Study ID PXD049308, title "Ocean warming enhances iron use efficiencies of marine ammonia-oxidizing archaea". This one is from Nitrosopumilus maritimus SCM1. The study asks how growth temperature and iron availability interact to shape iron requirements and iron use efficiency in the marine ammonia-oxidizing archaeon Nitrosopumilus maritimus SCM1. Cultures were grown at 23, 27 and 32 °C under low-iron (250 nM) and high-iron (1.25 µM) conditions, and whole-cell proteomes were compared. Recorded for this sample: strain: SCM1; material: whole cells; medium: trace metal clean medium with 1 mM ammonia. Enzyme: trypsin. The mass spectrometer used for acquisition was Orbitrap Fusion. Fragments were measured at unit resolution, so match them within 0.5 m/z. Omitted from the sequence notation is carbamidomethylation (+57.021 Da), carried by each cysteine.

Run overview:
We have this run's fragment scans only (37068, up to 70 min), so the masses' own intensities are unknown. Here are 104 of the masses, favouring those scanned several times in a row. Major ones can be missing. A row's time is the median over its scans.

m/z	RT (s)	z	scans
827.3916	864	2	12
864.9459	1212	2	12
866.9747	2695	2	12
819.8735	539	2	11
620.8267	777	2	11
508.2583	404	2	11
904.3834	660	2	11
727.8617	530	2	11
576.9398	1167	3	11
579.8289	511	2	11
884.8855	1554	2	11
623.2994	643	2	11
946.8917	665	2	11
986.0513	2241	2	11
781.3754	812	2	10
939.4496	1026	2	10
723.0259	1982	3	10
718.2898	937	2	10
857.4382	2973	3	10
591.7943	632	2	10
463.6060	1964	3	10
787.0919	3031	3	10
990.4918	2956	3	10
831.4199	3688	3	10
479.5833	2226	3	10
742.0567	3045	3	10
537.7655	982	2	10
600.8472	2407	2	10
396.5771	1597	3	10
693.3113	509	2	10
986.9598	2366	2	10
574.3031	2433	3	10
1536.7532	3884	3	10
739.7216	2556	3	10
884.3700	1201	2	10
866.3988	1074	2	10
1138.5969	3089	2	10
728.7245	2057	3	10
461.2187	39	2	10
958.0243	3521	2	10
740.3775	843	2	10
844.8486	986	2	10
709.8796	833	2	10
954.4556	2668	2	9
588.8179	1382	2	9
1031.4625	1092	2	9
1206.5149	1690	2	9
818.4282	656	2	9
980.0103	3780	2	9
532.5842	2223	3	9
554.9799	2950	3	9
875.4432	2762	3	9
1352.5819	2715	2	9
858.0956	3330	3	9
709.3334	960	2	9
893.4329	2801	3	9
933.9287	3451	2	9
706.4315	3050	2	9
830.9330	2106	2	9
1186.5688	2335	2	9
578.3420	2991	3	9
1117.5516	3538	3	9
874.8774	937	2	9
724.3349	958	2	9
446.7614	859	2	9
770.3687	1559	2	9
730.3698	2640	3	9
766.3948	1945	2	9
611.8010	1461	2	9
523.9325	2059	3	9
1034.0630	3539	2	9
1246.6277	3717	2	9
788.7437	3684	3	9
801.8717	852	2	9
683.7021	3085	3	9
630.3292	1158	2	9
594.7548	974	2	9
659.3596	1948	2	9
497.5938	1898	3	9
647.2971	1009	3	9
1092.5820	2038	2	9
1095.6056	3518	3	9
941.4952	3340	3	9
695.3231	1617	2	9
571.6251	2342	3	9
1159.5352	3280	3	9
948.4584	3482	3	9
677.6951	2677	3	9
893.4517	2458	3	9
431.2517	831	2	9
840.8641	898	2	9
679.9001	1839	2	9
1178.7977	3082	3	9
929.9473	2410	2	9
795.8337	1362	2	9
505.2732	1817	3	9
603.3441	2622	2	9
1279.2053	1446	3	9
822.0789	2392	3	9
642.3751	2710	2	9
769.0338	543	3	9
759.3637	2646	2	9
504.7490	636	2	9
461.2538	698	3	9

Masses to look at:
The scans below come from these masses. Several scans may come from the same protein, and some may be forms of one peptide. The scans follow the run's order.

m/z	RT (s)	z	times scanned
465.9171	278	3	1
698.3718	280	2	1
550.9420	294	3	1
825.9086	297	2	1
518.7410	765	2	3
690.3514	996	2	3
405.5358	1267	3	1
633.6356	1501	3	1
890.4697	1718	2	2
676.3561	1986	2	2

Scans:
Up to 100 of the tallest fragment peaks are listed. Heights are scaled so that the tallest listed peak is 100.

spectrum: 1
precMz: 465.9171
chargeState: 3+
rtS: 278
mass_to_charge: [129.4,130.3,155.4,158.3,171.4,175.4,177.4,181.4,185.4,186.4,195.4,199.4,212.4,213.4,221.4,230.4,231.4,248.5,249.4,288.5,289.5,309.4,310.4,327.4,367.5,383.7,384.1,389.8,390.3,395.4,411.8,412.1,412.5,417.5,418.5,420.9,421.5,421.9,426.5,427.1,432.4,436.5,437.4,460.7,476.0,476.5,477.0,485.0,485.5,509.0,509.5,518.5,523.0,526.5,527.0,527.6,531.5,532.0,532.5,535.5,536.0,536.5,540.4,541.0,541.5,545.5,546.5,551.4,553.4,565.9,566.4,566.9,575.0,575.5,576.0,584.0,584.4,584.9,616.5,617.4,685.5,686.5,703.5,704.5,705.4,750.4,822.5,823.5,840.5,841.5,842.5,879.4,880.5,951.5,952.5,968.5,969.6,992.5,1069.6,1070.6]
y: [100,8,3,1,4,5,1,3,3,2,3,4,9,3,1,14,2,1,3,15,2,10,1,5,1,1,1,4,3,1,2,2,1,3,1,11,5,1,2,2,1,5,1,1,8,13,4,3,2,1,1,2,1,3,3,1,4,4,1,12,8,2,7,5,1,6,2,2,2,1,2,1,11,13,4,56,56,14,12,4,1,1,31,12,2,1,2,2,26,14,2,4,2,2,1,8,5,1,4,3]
Best hit: TKPTQHSAQELR (confidence 99%)
Source protein: CTP synthase (pyrG, A9A2A4)
Peak identities: 584.0 [y10++]; 703.5 [y6+]; 840.5 [y7+]; 288.5 [y2+]; 230.4 [b2+]; 841.5 [y7+ isotope]; 616.5 [y5+]; 704.5 [y6+ isotope]; 535.5 [y9++]; 420.9 [y7++]; 575.0 [y10-H2O++]; 212.4 [b2-H2O+]; 968.5 [y8+]; 545.5 [y4+]; 175.4 [y1+]; 327.4 [b3+]; 969.6 [y8+ isotope]; 617.4 [y5+ isotope]; 1069.6 [y9+]; 485.0 [y8++]; 1070.6 [y9+ isotope]; 546.5 [y4+ isotope]

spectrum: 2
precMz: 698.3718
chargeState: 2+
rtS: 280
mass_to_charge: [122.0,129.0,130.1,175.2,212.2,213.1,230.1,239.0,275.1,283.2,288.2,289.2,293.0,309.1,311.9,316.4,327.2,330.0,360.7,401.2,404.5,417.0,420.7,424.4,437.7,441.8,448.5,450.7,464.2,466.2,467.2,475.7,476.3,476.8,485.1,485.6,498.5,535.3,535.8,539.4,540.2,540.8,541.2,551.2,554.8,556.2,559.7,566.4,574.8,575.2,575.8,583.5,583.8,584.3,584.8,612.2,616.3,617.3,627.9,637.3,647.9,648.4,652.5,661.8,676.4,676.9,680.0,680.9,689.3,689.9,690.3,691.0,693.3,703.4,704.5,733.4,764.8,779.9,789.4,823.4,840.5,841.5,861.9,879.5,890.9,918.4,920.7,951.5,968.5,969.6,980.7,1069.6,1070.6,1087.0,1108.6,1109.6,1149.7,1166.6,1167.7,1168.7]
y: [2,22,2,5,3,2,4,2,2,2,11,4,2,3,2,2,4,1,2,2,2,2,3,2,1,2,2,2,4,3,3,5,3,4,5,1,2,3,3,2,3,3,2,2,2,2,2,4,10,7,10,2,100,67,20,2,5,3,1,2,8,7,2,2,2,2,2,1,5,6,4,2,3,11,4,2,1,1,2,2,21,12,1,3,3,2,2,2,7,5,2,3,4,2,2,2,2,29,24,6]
Same neutral mass as scan 1, in a different charge state and at about the same time. Shared peaks include that scan's y5+, y6+, y7+, y7++, y8+, y9+, y9++ and y10++.
Best hit: TKPTQHSAQELR (confidence 99%)
Source protein: CTP synthase (pyrG, A9A2A4)
Peak identities: 583.8 [y10++]; 1166.6 [y10+]; 1167.7 [y10+ isotope]; 840.5 [y7+]; 841.5 [y7+ isotope]; 288.2 [y2+]; 703.4 [y6+]; 574.8 [y10-H2O++]; 647.9 [y11++]; 968.5 [y8+]; 616.3 [y5+]; 969.6 [y8+ isotope]; 175.2 [y1+]; 704.5 [y6+ isotope]; 230.1 [b2+]; 327.2 [b3+]; 1069.6 [y9+]; 212.2 [b2-H2O+]; 420.7 [y7++]; 535.3 [y9++]; 617.3 [y5+ isotope]; 693.3 [b6+]; 1149.7 [y10-NH3+]

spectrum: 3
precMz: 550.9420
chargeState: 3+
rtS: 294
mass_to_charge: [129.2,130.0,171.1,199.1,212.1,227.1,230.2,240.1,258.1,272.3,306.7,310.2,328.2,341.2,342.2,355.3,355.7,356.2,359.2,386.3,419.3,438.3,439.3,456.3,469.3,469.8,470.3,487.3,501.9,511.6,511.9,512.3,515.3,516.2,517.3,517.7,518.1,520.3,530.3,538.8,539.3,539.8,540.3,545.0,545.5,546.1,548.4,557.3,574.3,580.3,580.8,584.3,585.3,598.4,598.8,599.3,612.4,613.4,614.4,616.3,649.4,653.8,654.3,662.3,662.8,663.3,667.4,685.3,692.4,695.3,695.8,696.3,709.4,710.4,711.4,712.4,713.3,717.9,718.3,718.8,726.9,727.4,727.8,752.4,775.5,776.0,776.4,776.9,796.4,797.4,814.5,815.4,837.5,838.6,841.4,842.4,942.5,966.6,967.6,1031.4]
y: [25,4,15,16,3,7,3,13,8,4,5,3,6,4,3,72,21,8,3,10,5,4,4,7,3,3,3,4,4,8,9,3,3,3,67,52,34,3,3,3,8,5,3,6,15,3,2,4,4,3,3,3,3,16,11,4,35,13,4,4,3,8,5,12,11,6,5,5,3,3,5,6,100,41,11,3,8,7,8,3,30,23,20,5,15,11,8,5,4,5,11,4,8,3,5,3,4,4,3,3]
Best hit: TPEQTQEKPPENPR (confidence 99%)
Source protein: Double-stranded DNA-binding domain protein (Nmar_1452, A9A3T6)
Peak identities: 709.4 [y6+]; 355.3 [y6++]; 517.3 [y13+++]; 710.4 [y6+ isotope]; 612.4 [y5+]; 726.9 [y12++]; 199.1 [b2+]; 598.4 [y10++]; 171.1 [a2+]; 775.5 [y13++]; 613.4 [y5+ isotope]; 662.3 [y11++]; 814.5 [b7+]; 386.3 [y3+]; 837.5 [y7+]; 456.3 [b4+]; 328.2 [b3+]; 685.3 [b6+]; 557.3 [b5+]; 815.4 [b7+ isotope]; 966.6 [y8+]; 942.5 [b8+]; 272.3 [y2+]; 515.3 [y4+]; 838.6 [y7+ isotope]; 967.6 [y8+ isotope]

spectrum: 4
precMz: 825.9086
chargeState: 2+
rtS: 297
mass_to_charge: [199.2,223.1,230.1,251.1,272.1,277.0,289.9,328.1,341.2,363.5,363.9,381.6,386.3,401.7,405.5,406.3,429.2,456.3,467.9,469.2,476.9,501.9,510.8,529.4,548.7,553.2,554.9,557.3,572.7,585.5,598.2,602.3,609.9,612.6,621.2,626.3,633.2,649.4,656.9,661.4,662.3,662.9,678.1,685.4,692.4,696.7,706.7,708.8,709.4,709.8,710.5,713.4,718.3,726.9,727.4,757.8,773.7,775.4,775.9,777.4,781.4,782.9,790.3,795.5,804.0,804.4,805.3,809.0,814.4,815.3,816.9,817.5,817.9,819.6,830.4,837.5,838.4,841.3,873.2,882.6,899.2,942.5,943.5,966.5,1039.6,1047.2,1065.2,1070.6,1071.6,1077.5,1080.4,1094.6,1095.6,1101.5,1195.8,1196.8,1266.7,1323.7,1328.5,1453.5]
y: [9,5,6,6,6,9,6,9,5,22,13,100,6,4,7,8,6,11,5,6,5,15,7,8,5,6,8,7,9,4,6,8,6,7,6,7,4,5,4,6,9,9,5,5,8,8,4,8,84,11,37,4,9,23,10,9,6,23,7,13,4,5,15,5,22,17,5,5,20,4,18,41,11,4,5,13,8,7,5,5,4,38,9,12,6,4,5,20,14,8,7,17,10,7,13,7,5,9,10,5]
The same neutral mass as scan 3, in a different charge state and at about the same time. The peaks in common include that scan's y2+, y3+, y6+, y7+, y8+, y11++, y12++ and y13++.
Best hit: TPEQTQEKPPENPR (confidence 99%)
Source protein: Double-stranded DNA-binding domain protein (Nmar_1452, A9A3T6)
Peak identities: 709.4 [y6+]; 942.5 [b8+]; 775.4 [y13++]; 726.9 [y12++]; 814.4 [b7+]; 816.9 [precursor-H2O++]; 1094.6 [y9+]; 837.5 [y7+]; 966.5 [y8+]; 456.3 [b4+]; 1095.6 [y9+ isotope]; 1323.7 [y11+]; 199.2 [b2+]; 943.5 [b8+ isotope]; 328.1 [b3+]; 662.3 [y11++]; 1077.5 [y9-NH3+]; 838.4 [y7+ isotope]; 692.4 [y6-NH3+]; 529.4 [a5+]; 557.3 [b5+]; 1039.6 [b9+]; 386.3 [y3+]; 272.1 [y2+]; 685.4 [b6+]; 815.3 [b7+ isotope]

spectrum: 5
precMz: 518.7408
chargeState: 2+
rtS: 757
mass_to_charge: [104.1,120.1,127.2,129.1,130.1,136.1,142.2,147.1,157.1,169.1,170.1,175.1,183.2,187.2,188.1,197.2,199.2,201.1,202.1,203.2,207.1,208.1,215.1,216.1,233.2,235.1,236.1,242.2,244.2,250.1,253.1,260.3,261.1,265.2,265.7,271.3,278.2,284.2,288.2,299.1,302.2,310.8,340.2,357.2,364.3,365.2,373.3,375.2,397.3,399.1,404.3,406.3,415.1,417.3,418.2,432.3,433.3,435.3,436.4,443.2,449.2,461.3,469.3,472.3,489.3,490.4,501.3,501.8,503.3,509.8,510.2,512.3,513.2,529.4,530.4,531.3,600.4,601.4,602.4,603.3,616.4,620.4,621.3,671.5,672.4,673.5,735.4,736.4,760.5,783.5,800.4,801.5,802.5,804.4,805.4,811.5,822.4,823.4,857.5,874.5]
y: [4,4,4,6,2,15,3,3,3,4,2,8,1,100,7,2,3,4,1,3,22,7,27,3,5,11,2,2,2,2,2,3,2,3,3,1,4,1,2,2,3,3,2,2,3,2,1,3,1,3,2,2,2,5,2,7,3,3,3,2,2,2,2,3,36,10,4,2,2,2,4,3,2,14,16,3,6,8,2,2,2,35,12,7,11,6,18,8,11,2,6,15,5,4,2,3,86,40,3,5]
Best hit: DVSDMGGSLR (confidence 99%)
Source protein: CTP synthase (pyrG, A9A2A4)
Peak identities: 187.2 [a2+]; 822.4 [y8+]; 823.4 [y8+ isotope]; 489.3 [y5+]; 620.4 [y6+]; 215.1 [b2+]; 735.4 [y7+]; 530.4 [b5-H2O+]; 621.3 [y6+ isotope]; 490.4 [y5+ isotope]; 736.4 [y7+ isotope]; 175.1 [y1+]; 432.3 [y4+]; 417.3 [b4+]; 104.1 [immonium M]; 804.4 [y8-H2O+]; 531.3 [b5-H2O+ isotope]; 399.1 [b4-H2O+]; 375.2 [y3+]; 302.2 [b3+]; 472.3 [y5-NH3+]; 433.3 [y4+ isotope]; 157.1 [y1-H2O+]; 418.2 [b4+ isotope]

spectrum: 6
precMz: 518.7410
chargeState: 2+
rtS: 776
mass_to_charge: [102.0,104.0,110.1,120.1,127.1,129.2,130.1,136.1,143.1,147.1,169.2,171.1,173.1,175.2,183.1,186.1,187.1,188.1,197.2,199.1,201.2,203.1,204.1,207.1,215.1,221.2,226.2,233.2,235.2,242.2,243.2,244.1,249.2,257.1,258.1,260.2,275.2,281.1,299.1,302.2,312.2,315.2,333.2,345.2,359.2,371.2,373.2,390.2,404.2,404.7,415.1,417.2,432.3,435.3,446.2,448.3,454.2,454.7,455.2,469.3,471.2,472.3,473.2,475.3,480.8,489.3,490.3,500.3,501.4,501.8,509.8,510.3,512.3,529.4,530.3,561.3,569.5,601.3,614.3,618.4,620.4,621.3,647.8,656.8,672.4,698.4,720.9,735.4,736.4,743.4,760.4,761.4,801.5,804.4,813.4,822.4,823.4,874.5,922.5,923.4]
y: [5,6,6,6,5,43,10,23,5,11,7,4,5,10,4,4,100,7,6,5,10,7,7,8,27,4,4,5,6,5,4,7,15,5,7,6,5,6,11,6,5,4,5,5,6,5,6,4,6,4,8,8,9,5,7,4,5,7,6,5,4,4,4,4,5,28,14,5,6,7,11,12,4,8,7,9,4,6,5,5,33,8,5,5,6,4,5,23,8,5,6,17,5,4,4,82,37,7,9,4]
The same precursor as scan 5 and at about the same time. Shared peaks include that scan's b3+, b4+, y1+, y4+, y5+, y6+, y7+ and y8+.
Best hit: DVSDMGGSLR (confidence 99%)
Source protein: CTP synthase (pyrG, A9A2A4)
Peak identities: 187.1 [a2+]; 822.4 [y8+]; 823.4 [y8+ isotope]; 620.4 [y6+]; 489.3 [y5+]; 215.1 [b2+]; 735.4 [y7+]; 509.8 [precursor-H2O++]; 175.2 [y1+]; 432.3 [y4+]; 417.2 [b4+]; 736.4 [y7+ isotope]; 621.3 [y6+ isotope]; 104.0 [immonium M]; 197.2 [b2-H2O+]; 302.2 [b3+]; 804.4 [y8-H2O+]; 472.3 [y5-NH3+]

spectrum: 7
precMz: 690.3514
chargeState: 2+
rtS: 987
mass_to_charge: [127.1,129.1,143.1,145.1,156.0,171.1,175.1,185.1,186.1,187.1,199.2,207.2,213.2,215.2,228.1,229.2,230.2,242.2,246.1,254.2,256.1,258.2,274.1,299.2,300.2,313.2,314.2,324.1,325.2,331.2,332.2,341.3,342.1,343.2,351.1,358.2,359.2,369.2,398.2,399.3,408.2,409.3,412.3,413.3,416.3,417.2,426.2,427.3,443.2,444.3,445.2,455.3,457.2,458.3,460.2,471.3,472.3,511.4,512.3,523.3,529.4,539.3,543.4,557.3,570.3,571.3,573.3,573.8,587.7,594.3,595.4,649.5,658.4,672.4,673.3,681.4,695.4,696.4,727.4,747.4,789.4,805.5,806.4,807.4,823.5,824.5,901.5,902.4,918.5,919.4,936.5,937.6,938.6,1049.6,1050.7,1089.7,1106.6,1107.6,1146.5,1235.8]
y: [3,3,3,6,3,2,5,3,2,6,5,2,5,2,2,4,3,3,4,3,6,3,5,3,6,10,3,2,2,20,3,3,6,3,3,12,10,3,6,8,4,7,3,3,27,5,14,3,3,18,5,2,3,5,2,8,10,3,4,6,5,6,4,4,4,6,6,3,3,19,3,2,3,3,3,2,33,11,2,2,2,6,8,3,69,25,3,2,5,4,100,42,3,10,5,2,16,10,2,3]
Best hit: GSEGIIQTANYAR (confidence 99%)
Source protein: CTP synthase (pyrG, A9A2A4)
Peak identities: 936.5 [y8+]; 823.5 [y7+]; 937.6 [y8+ isotope]; 695.4 [y6+]; 416.3 [a5+]; 824.5 [y7+ isotope]; 331.2 [b4+]; 594.3 [y5+]; 444.3 [b5+]; 1106.6 [y10+]; 426.2 [b5-H2O+]; 696.4 [y6+ isotope]; 1107.6 [y10+ isotope]; 1049.6 [y9+]; 313.2 [b4-H2O+]; 806.4 [y7-NH3+]; 409.3 [y3+]; 256.1 [b3-H2O+]; 805.5 [y7-H2O+]; 145.1 [b2+]; 523.3 [y4+]; 539.3 [b6-H2O+]; 918.5 [y8-H2O+]; 175.1 [y1+]; 274.1 [b3+]; 1050.7 [y9+ isotope]; 445.2 [b5+ isotope]; 557.3 [b6+]; 229.2 [y2-NH3+]; 807.4 [y7-NH3+ isotope]; 427.3 [b5-H2O+ isotope]; 595.4 [y5+ isotope]; 127.1 [b2-H2O+]; 1235.8 [y11+]

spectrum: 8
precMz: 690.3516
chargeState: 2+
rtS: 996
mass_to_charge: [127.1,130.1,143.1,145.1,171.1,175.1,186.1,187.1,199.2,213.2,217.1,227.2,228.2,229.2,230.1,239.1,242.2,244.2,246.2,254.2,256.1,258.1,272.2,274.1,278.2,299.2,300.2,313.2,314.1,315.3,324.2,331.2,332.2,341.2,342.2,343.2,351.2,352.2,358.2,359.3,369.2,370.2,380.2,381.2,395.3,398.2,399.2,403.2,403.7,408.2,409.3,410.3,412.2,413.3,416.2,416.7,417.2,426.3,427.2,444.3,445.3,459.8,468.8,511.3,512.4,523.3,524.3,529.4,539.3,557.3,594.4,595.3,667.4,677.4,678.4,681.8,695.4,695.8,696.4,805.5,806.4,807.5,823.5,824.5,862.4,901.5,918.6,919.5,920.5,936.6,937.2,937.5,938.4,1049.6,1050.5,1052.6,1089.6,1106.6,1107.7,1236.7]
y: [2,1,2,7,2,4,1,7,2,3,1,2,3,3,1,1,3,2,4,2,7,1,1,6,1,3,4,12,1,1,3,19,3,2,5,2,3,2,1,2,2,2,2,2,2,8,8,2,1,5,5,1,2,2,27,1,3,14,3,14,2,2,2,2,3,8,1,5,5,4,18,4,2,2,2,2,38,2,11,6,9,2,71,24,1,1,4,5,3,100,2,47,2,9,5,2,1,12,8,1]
Same precursor as scan 7 and at about the same time. The peaks in common include that scan's y3+, y4+, y5+, y6+, y7+, y8+, y9+ and y10+.
Best hit: GSEGIIQTANYAR (confidence 99%)
Source protein: CTP synthase (pyrG, A9A2A4)
Peak identities: 936.6 [y8+]; 823.5 [y7+]; 695.4 [y6+]; 416.2 [a5+]; 824.5 [y7+ isotope]; 331.2 [b4+]; 594.4 [y5+]; 426.3 [b5-H2O+]; 444.3 [b5+]; 1106.6 [y10+]; 313.2 [b4-H2O+]; 806.4 [y7-NH3+]; 1049.6 [y9+]; 1107.7 [y10+ isotope]; 523.3 [y4+]; 145.1 [b2+]; 256.1 [b3-H2O+]; 274.1 [b3+]; 805.5 [y7-H2O+]; 539.3 [b6-H2O+]; 1050.5 [y9+ isotope]; 529.4 [a6+]; 409.3 [y3+]; 919.5 [y8-NH3+]; 595.3 [y5+ isotope]; 175.1 [y1+]; 918.6 [y8-H2O+]; 557.3 [b6+]; 228.2 [y2-H2O+]; 920.5 [y8-NH3+ isotope]; 445.3 [b5+ isotope]; 412.2 [y7++]; 127.1 [b2-H2O+]; 678.4 [y6-NH3+]; 807.5 [y7-NH3+ isotope]; 524.3 [y4+ isotope]; 410.3 [y3+ isotope]

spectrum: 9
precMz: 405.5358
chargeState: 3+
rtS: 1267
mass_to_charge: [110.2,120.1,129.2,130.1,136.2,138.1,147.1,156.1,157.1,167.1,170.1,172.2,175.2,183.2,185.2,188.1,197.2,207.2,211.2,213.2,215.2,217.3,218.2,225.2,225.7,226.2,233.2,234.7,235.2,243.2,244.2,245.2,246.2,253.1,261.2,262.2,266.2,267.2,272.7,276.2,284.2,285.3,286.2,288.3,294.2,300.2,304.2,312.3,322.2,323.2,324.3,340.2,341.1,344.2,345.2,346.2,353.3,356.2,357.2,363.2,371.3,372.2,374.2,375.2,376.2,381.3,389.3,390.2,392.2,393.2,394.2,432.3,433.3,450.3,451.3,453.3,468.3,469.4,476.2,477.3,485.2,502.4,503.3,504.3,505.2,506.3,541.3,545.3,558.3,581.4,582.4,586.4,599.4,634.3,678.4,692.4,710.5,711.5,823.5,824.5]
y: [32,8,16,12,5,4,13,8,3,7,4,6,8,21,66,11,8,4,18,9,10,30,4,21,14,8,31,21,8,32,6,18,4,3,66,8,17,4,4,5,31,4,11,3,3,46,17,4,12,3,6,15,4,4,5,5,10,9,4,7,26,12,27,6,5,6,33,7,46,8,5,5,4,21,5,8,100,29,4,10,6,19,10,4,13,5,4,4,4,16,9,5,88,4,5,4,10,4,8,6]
Best hit: MEMLEIPSHK (confidence 99%)
Source protein: CTP synthase (pyrG, A9A2A4)
Peak identities: 468.3 [y4+]; 261.2 [b2+]; 392.2 [b3+]; 243.2 [b2-H2O+]; 110.2 [immonium H]; 284.2 [y2+]; 233.2 [a2+]; 469.4 [y4+ isotope]; 374.2 [b3-H2O+ or b6++]; 371.3 [y3+]; 450.3 [y4-H2O+]; 234.7 [y4++]; 266.2 [y2-H2O+]; 129.2 [y1-H2O+]; 581.4 [y5+]; 147.1 [y1+]; 505.2 [b4+]; 477.3 [a4+]; 710.5 [y6+]; 353.3 [y3-H2O+]; 393.2 [b3+ isotope]; 823.5 [y7+]; 506.3 [b4+ isotope]; 711.5 [y6+ isotope]; 634.3 [b5+]

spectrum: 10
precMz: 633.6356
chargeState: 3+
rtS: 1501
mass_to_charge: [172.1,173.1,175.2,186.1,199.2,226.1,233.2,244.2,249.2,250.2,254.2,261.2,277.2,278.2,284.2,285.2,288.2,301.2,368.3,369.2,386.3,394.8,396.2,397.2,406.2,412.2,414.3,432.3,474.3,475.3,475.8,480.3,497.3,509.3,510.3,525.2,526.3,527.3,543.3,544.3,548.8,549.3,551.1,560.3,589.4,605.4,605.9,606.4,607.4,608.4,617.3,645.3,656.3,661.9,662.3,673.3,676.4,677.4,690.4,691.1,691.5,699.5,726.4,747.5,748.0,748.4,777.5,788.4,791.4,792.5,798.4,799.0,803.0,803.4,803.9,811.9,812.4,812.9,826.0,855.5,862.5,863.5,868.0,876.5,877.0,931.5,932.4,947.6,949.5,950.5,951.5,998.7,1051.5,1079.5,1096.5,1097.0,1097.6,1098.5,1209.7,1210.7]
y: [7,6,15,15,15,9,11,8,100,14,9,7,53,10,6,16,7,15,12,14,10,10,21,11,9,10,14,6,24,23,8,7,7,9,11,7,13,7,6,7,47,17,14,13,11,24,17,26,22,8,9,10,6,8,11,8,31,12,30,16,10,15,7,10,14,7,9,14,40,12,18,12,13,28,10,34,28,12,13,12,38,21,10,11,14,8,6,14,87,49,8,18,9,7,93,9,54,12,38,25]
Best hit: FEENGLIFSADSDNGKR (confidence 99%)
Source protein: CTP synthase (pyrG, A9A2A4)
Peak identities: 249.2 [a2+]; 1096.5 [y10+]; 949.5 [y9+]; 277.2 [b2+]; 950.5 [y9+ isotope]; 548.8 [y10++]; 791.4 [y7+]; 862.5 [y8+]; 1209.7 [y11+]; 811.9 [y15++]; 676.4 [y6+]; 690.4 [b6+ or y13++]; 803.4 [b7+]; 1210.7 [y11+ isotope]; 605.4 [y11++]; 474.3 [y4+]; 863.5 [y8+ isotope]; 396.2 [y7++]; 175.2 [y1+]; 792.5 [y7+ isotope]; 799.0 [b15++]; 677.4 [y6+ isotope]; 876.5 [y16++]; 589.4 [y5+]; 747.5 [y14++]; 406.2 [b3+]; 661.9 [y12++]; 673.3 [b6-NH3+]; 931.5 [y9-H2O+]; 1079.5 [y10-NH3+]

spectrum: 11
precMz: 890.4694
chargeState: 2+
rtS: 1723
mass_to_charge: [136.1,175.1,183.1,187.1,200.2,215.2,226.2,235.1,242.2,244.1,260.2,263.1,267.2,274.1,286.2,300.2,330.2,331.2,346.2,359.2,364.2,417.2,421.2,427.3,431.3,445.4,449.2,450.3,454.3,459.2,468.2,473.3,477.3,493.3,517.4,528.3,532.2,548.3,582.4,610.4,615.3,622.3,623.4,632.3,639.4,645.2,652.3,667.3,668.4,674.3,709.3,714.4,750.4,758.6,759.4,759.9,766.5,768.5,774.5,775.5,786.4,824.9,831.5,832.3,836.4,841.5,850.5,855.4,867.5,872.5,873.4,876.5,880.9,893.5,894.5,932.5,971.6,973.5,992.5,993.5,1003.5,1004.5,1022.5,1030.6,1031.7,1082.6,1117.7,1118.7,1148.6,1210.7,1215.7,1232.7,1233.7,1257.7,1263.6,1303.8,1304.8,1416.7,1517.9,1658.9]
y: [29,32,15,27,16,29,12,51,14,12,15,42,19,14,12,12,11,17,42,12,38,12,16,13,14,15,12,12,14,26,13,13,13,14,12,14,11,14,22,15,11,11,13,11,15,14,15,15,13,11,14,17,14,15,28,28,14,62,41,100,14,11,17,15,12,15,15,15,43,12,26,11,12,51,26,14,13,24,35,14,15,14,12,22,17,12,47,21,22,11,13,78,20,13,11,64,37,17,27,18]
Best hit: YVTLADSYVSVNHALK (confidence 99%)
Source protein: CTP synthase (pyrG, A9A2A4)
Peak identities: 1232.7 [y11+]; 1303.8 [y12+]; 768.5 [y7+]; 235.1 [a2+]; 1117.7 [y10+]; 867.5 [y8+]; 263.1 [b2+]; 346.2 [b3-H2O+]; 364.2 [b3+]; 1304.8 [y12+ isotope]; 759.4 [y14++]; 1517.9 [y14+]; 459.2 [b4-H2O+]; 1030.6 [y9+]; 582.4 [y5+]; 1118.7 [y10+ isotope]; 1233.7 [y11+ isotope]; 1416.7 [y13+]; 331.2 [y3+]; 1031.7 [y9+ isotope]; 652.3 [y12++]; 260.2 [y2+]; 242.2 [y2-H2O+]; 750.4 [b7+]; 548.3 [b5+]; 468.2 [y4+]; 477.3 [b4+]

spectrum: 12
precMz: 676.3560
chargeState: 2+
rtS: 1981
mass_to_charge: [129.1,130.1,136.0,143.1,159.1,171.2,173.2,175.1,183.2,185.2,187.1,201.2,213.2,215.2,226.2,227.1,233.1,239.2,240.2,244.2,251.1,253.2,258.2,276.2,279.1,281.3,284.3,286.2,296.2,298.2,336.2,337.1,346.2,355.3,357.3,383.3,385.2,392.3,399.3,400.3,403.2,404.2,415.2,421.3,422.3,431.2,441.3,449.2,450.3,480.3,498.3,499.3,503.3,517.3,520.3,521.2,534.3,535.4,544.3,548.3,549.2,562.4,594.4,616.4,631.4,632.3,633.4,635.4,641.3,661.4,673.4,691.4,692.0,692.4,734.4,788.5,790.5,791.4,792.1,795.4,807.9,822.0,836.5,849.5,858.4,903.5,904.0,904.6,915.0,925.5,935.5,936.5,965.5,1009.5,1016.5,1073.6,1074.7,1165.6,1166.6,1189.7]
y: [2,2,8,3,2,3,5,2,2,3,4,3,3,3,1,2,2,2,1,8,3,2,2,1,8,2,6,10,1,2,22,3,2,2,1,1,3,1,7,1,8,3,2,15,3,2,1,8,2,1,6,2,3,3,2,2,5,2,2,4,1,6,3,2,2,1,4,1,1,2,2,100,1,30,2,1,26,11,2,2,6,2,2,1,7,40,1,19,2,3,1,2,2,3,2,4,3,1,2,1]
Best hit: YDGILVPGGFGTR (confidence 99%)
Source protein: CTP synthase (pyrG, A9A2A4)
Peak identities: 691.4 [y7+]; 903.5 [y9+]; 790.5 [y8+]; 336.2 [b3+]; 421.3 [a4+]; 791.4 [y8+ isotope]; 449.2 [b4+]; 279.1 [b2+]; 562.4 [b5+]; 534.3 [a5+]; 1073.6 [y11+]; 633.4 [a6+]; 251.1 [a2+]; 1074.7 [y11+ isotope]; 594.4 [y6+]; 258.2 [y2-H2O+]; 450.3 [b4+ isotope]; 661.4 [b6+]; 175.1 [y1+]

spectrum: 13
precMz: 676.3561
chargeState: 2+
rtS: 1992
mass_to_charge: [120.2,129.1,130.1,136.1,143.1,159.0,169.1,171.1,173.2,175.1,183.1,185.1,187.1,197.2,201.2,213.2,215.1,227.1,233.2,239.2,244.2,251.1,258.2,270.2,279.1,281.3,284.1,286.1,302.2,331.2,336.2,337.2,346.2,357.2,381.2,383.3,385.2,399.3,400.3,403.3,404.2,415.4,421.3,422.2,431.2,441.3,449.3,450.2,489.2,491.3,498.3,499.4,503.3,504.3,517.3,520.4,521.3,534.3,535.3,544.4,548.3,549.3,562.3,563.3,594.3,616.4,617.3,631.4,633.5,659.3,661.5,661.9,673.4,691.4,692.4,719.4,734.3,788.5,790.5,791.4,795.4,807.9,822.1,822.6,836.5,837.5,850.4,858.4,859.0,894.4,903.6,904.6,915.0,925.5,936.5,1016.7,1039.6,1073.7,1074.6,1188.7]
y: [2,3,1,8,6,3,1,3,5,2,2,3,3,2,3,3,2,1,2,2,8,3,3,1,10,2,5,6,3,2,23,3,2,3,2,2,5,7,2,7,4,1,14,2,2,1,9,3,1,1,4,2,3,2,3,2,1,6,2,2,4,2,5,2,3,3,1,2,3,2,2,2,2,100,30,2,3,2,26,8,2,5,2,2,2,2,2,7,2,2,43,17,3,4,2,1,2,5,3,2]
The same precursor as scan 12 and at about the same time. Recurring here: that scan's b4+, b5+, y1+, y6+, y7+, y8+, y9+ and y11+.
Best hit: YDGILVPGGFGTR (confidence 99%)
Source protein: CTP synthase (pyrG, A9A2A4)
Peak identities: 691.4 [y7+]; 903.6 [y9+]; 692.4 [y7+ isotope]; 790.5 [y8+]; 336.2 [b3+]; 904.6 [y9+ isotope]; 421.3 [a4+]; 279.1 [b2+]; 449.3 [b4+]; 791.4 [y8+ isotope]; 534.3 [a5+]; 1073.7 [y11+]; 562.3 [b5+]; 251.1 [a2+]; 258.2 [y2-H2O+]; 594.3 [y6+]; 1074.6 [y11+ isotope]; 450.2 [b4+ isotope]; 346.2 [y7++]; 673.4 [y7-H2O+]; 175.1 [y1+]; 520.4 [y5-NH3+]; 431.2 [b4-H2O+]; 563.3 [b5+ isotope]

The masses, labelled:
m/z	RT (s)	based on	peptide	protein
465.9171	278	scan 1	TKPTQHSAQELR	pyrG
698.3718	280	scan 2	TKPTQHSAQELR	pyrG
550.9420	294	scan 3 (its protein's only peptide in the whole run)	TPEQTQEKPPENPR	Double-stranded DNA-binding domain protein (A9A3T6) (rests on one peptide)
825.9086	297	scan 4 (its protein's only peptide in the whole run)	TPEQTQEKPPENPR	Double-stranded DNA-binding domain protein (A9A3T6) (rests on one peptide)
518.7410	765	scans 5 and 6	DVSDMGGSLR	pyrG
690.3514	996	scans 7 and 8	GSEGIIQTANYAR	pyrG
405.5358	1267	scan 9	MEMLEIPSHK	pyrG
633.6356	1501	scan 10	FEENGLIFSADSDNGKR	pyrG
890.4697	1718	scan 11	YVTLADSYVSVNHALK	pyrG
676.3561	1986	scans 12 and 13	YDGILVPGGFGTR	pyrG

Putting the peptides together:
- Scans 1, 2, 5, 6, 7, 8, 9, 10, 11, 12 and 13: 7 peptides of CTP synthase (pyrG, A9A2A4). These scans cover residues 190-201, 304-319, 348-373, 425-434 and 475-501 of its 533 residues.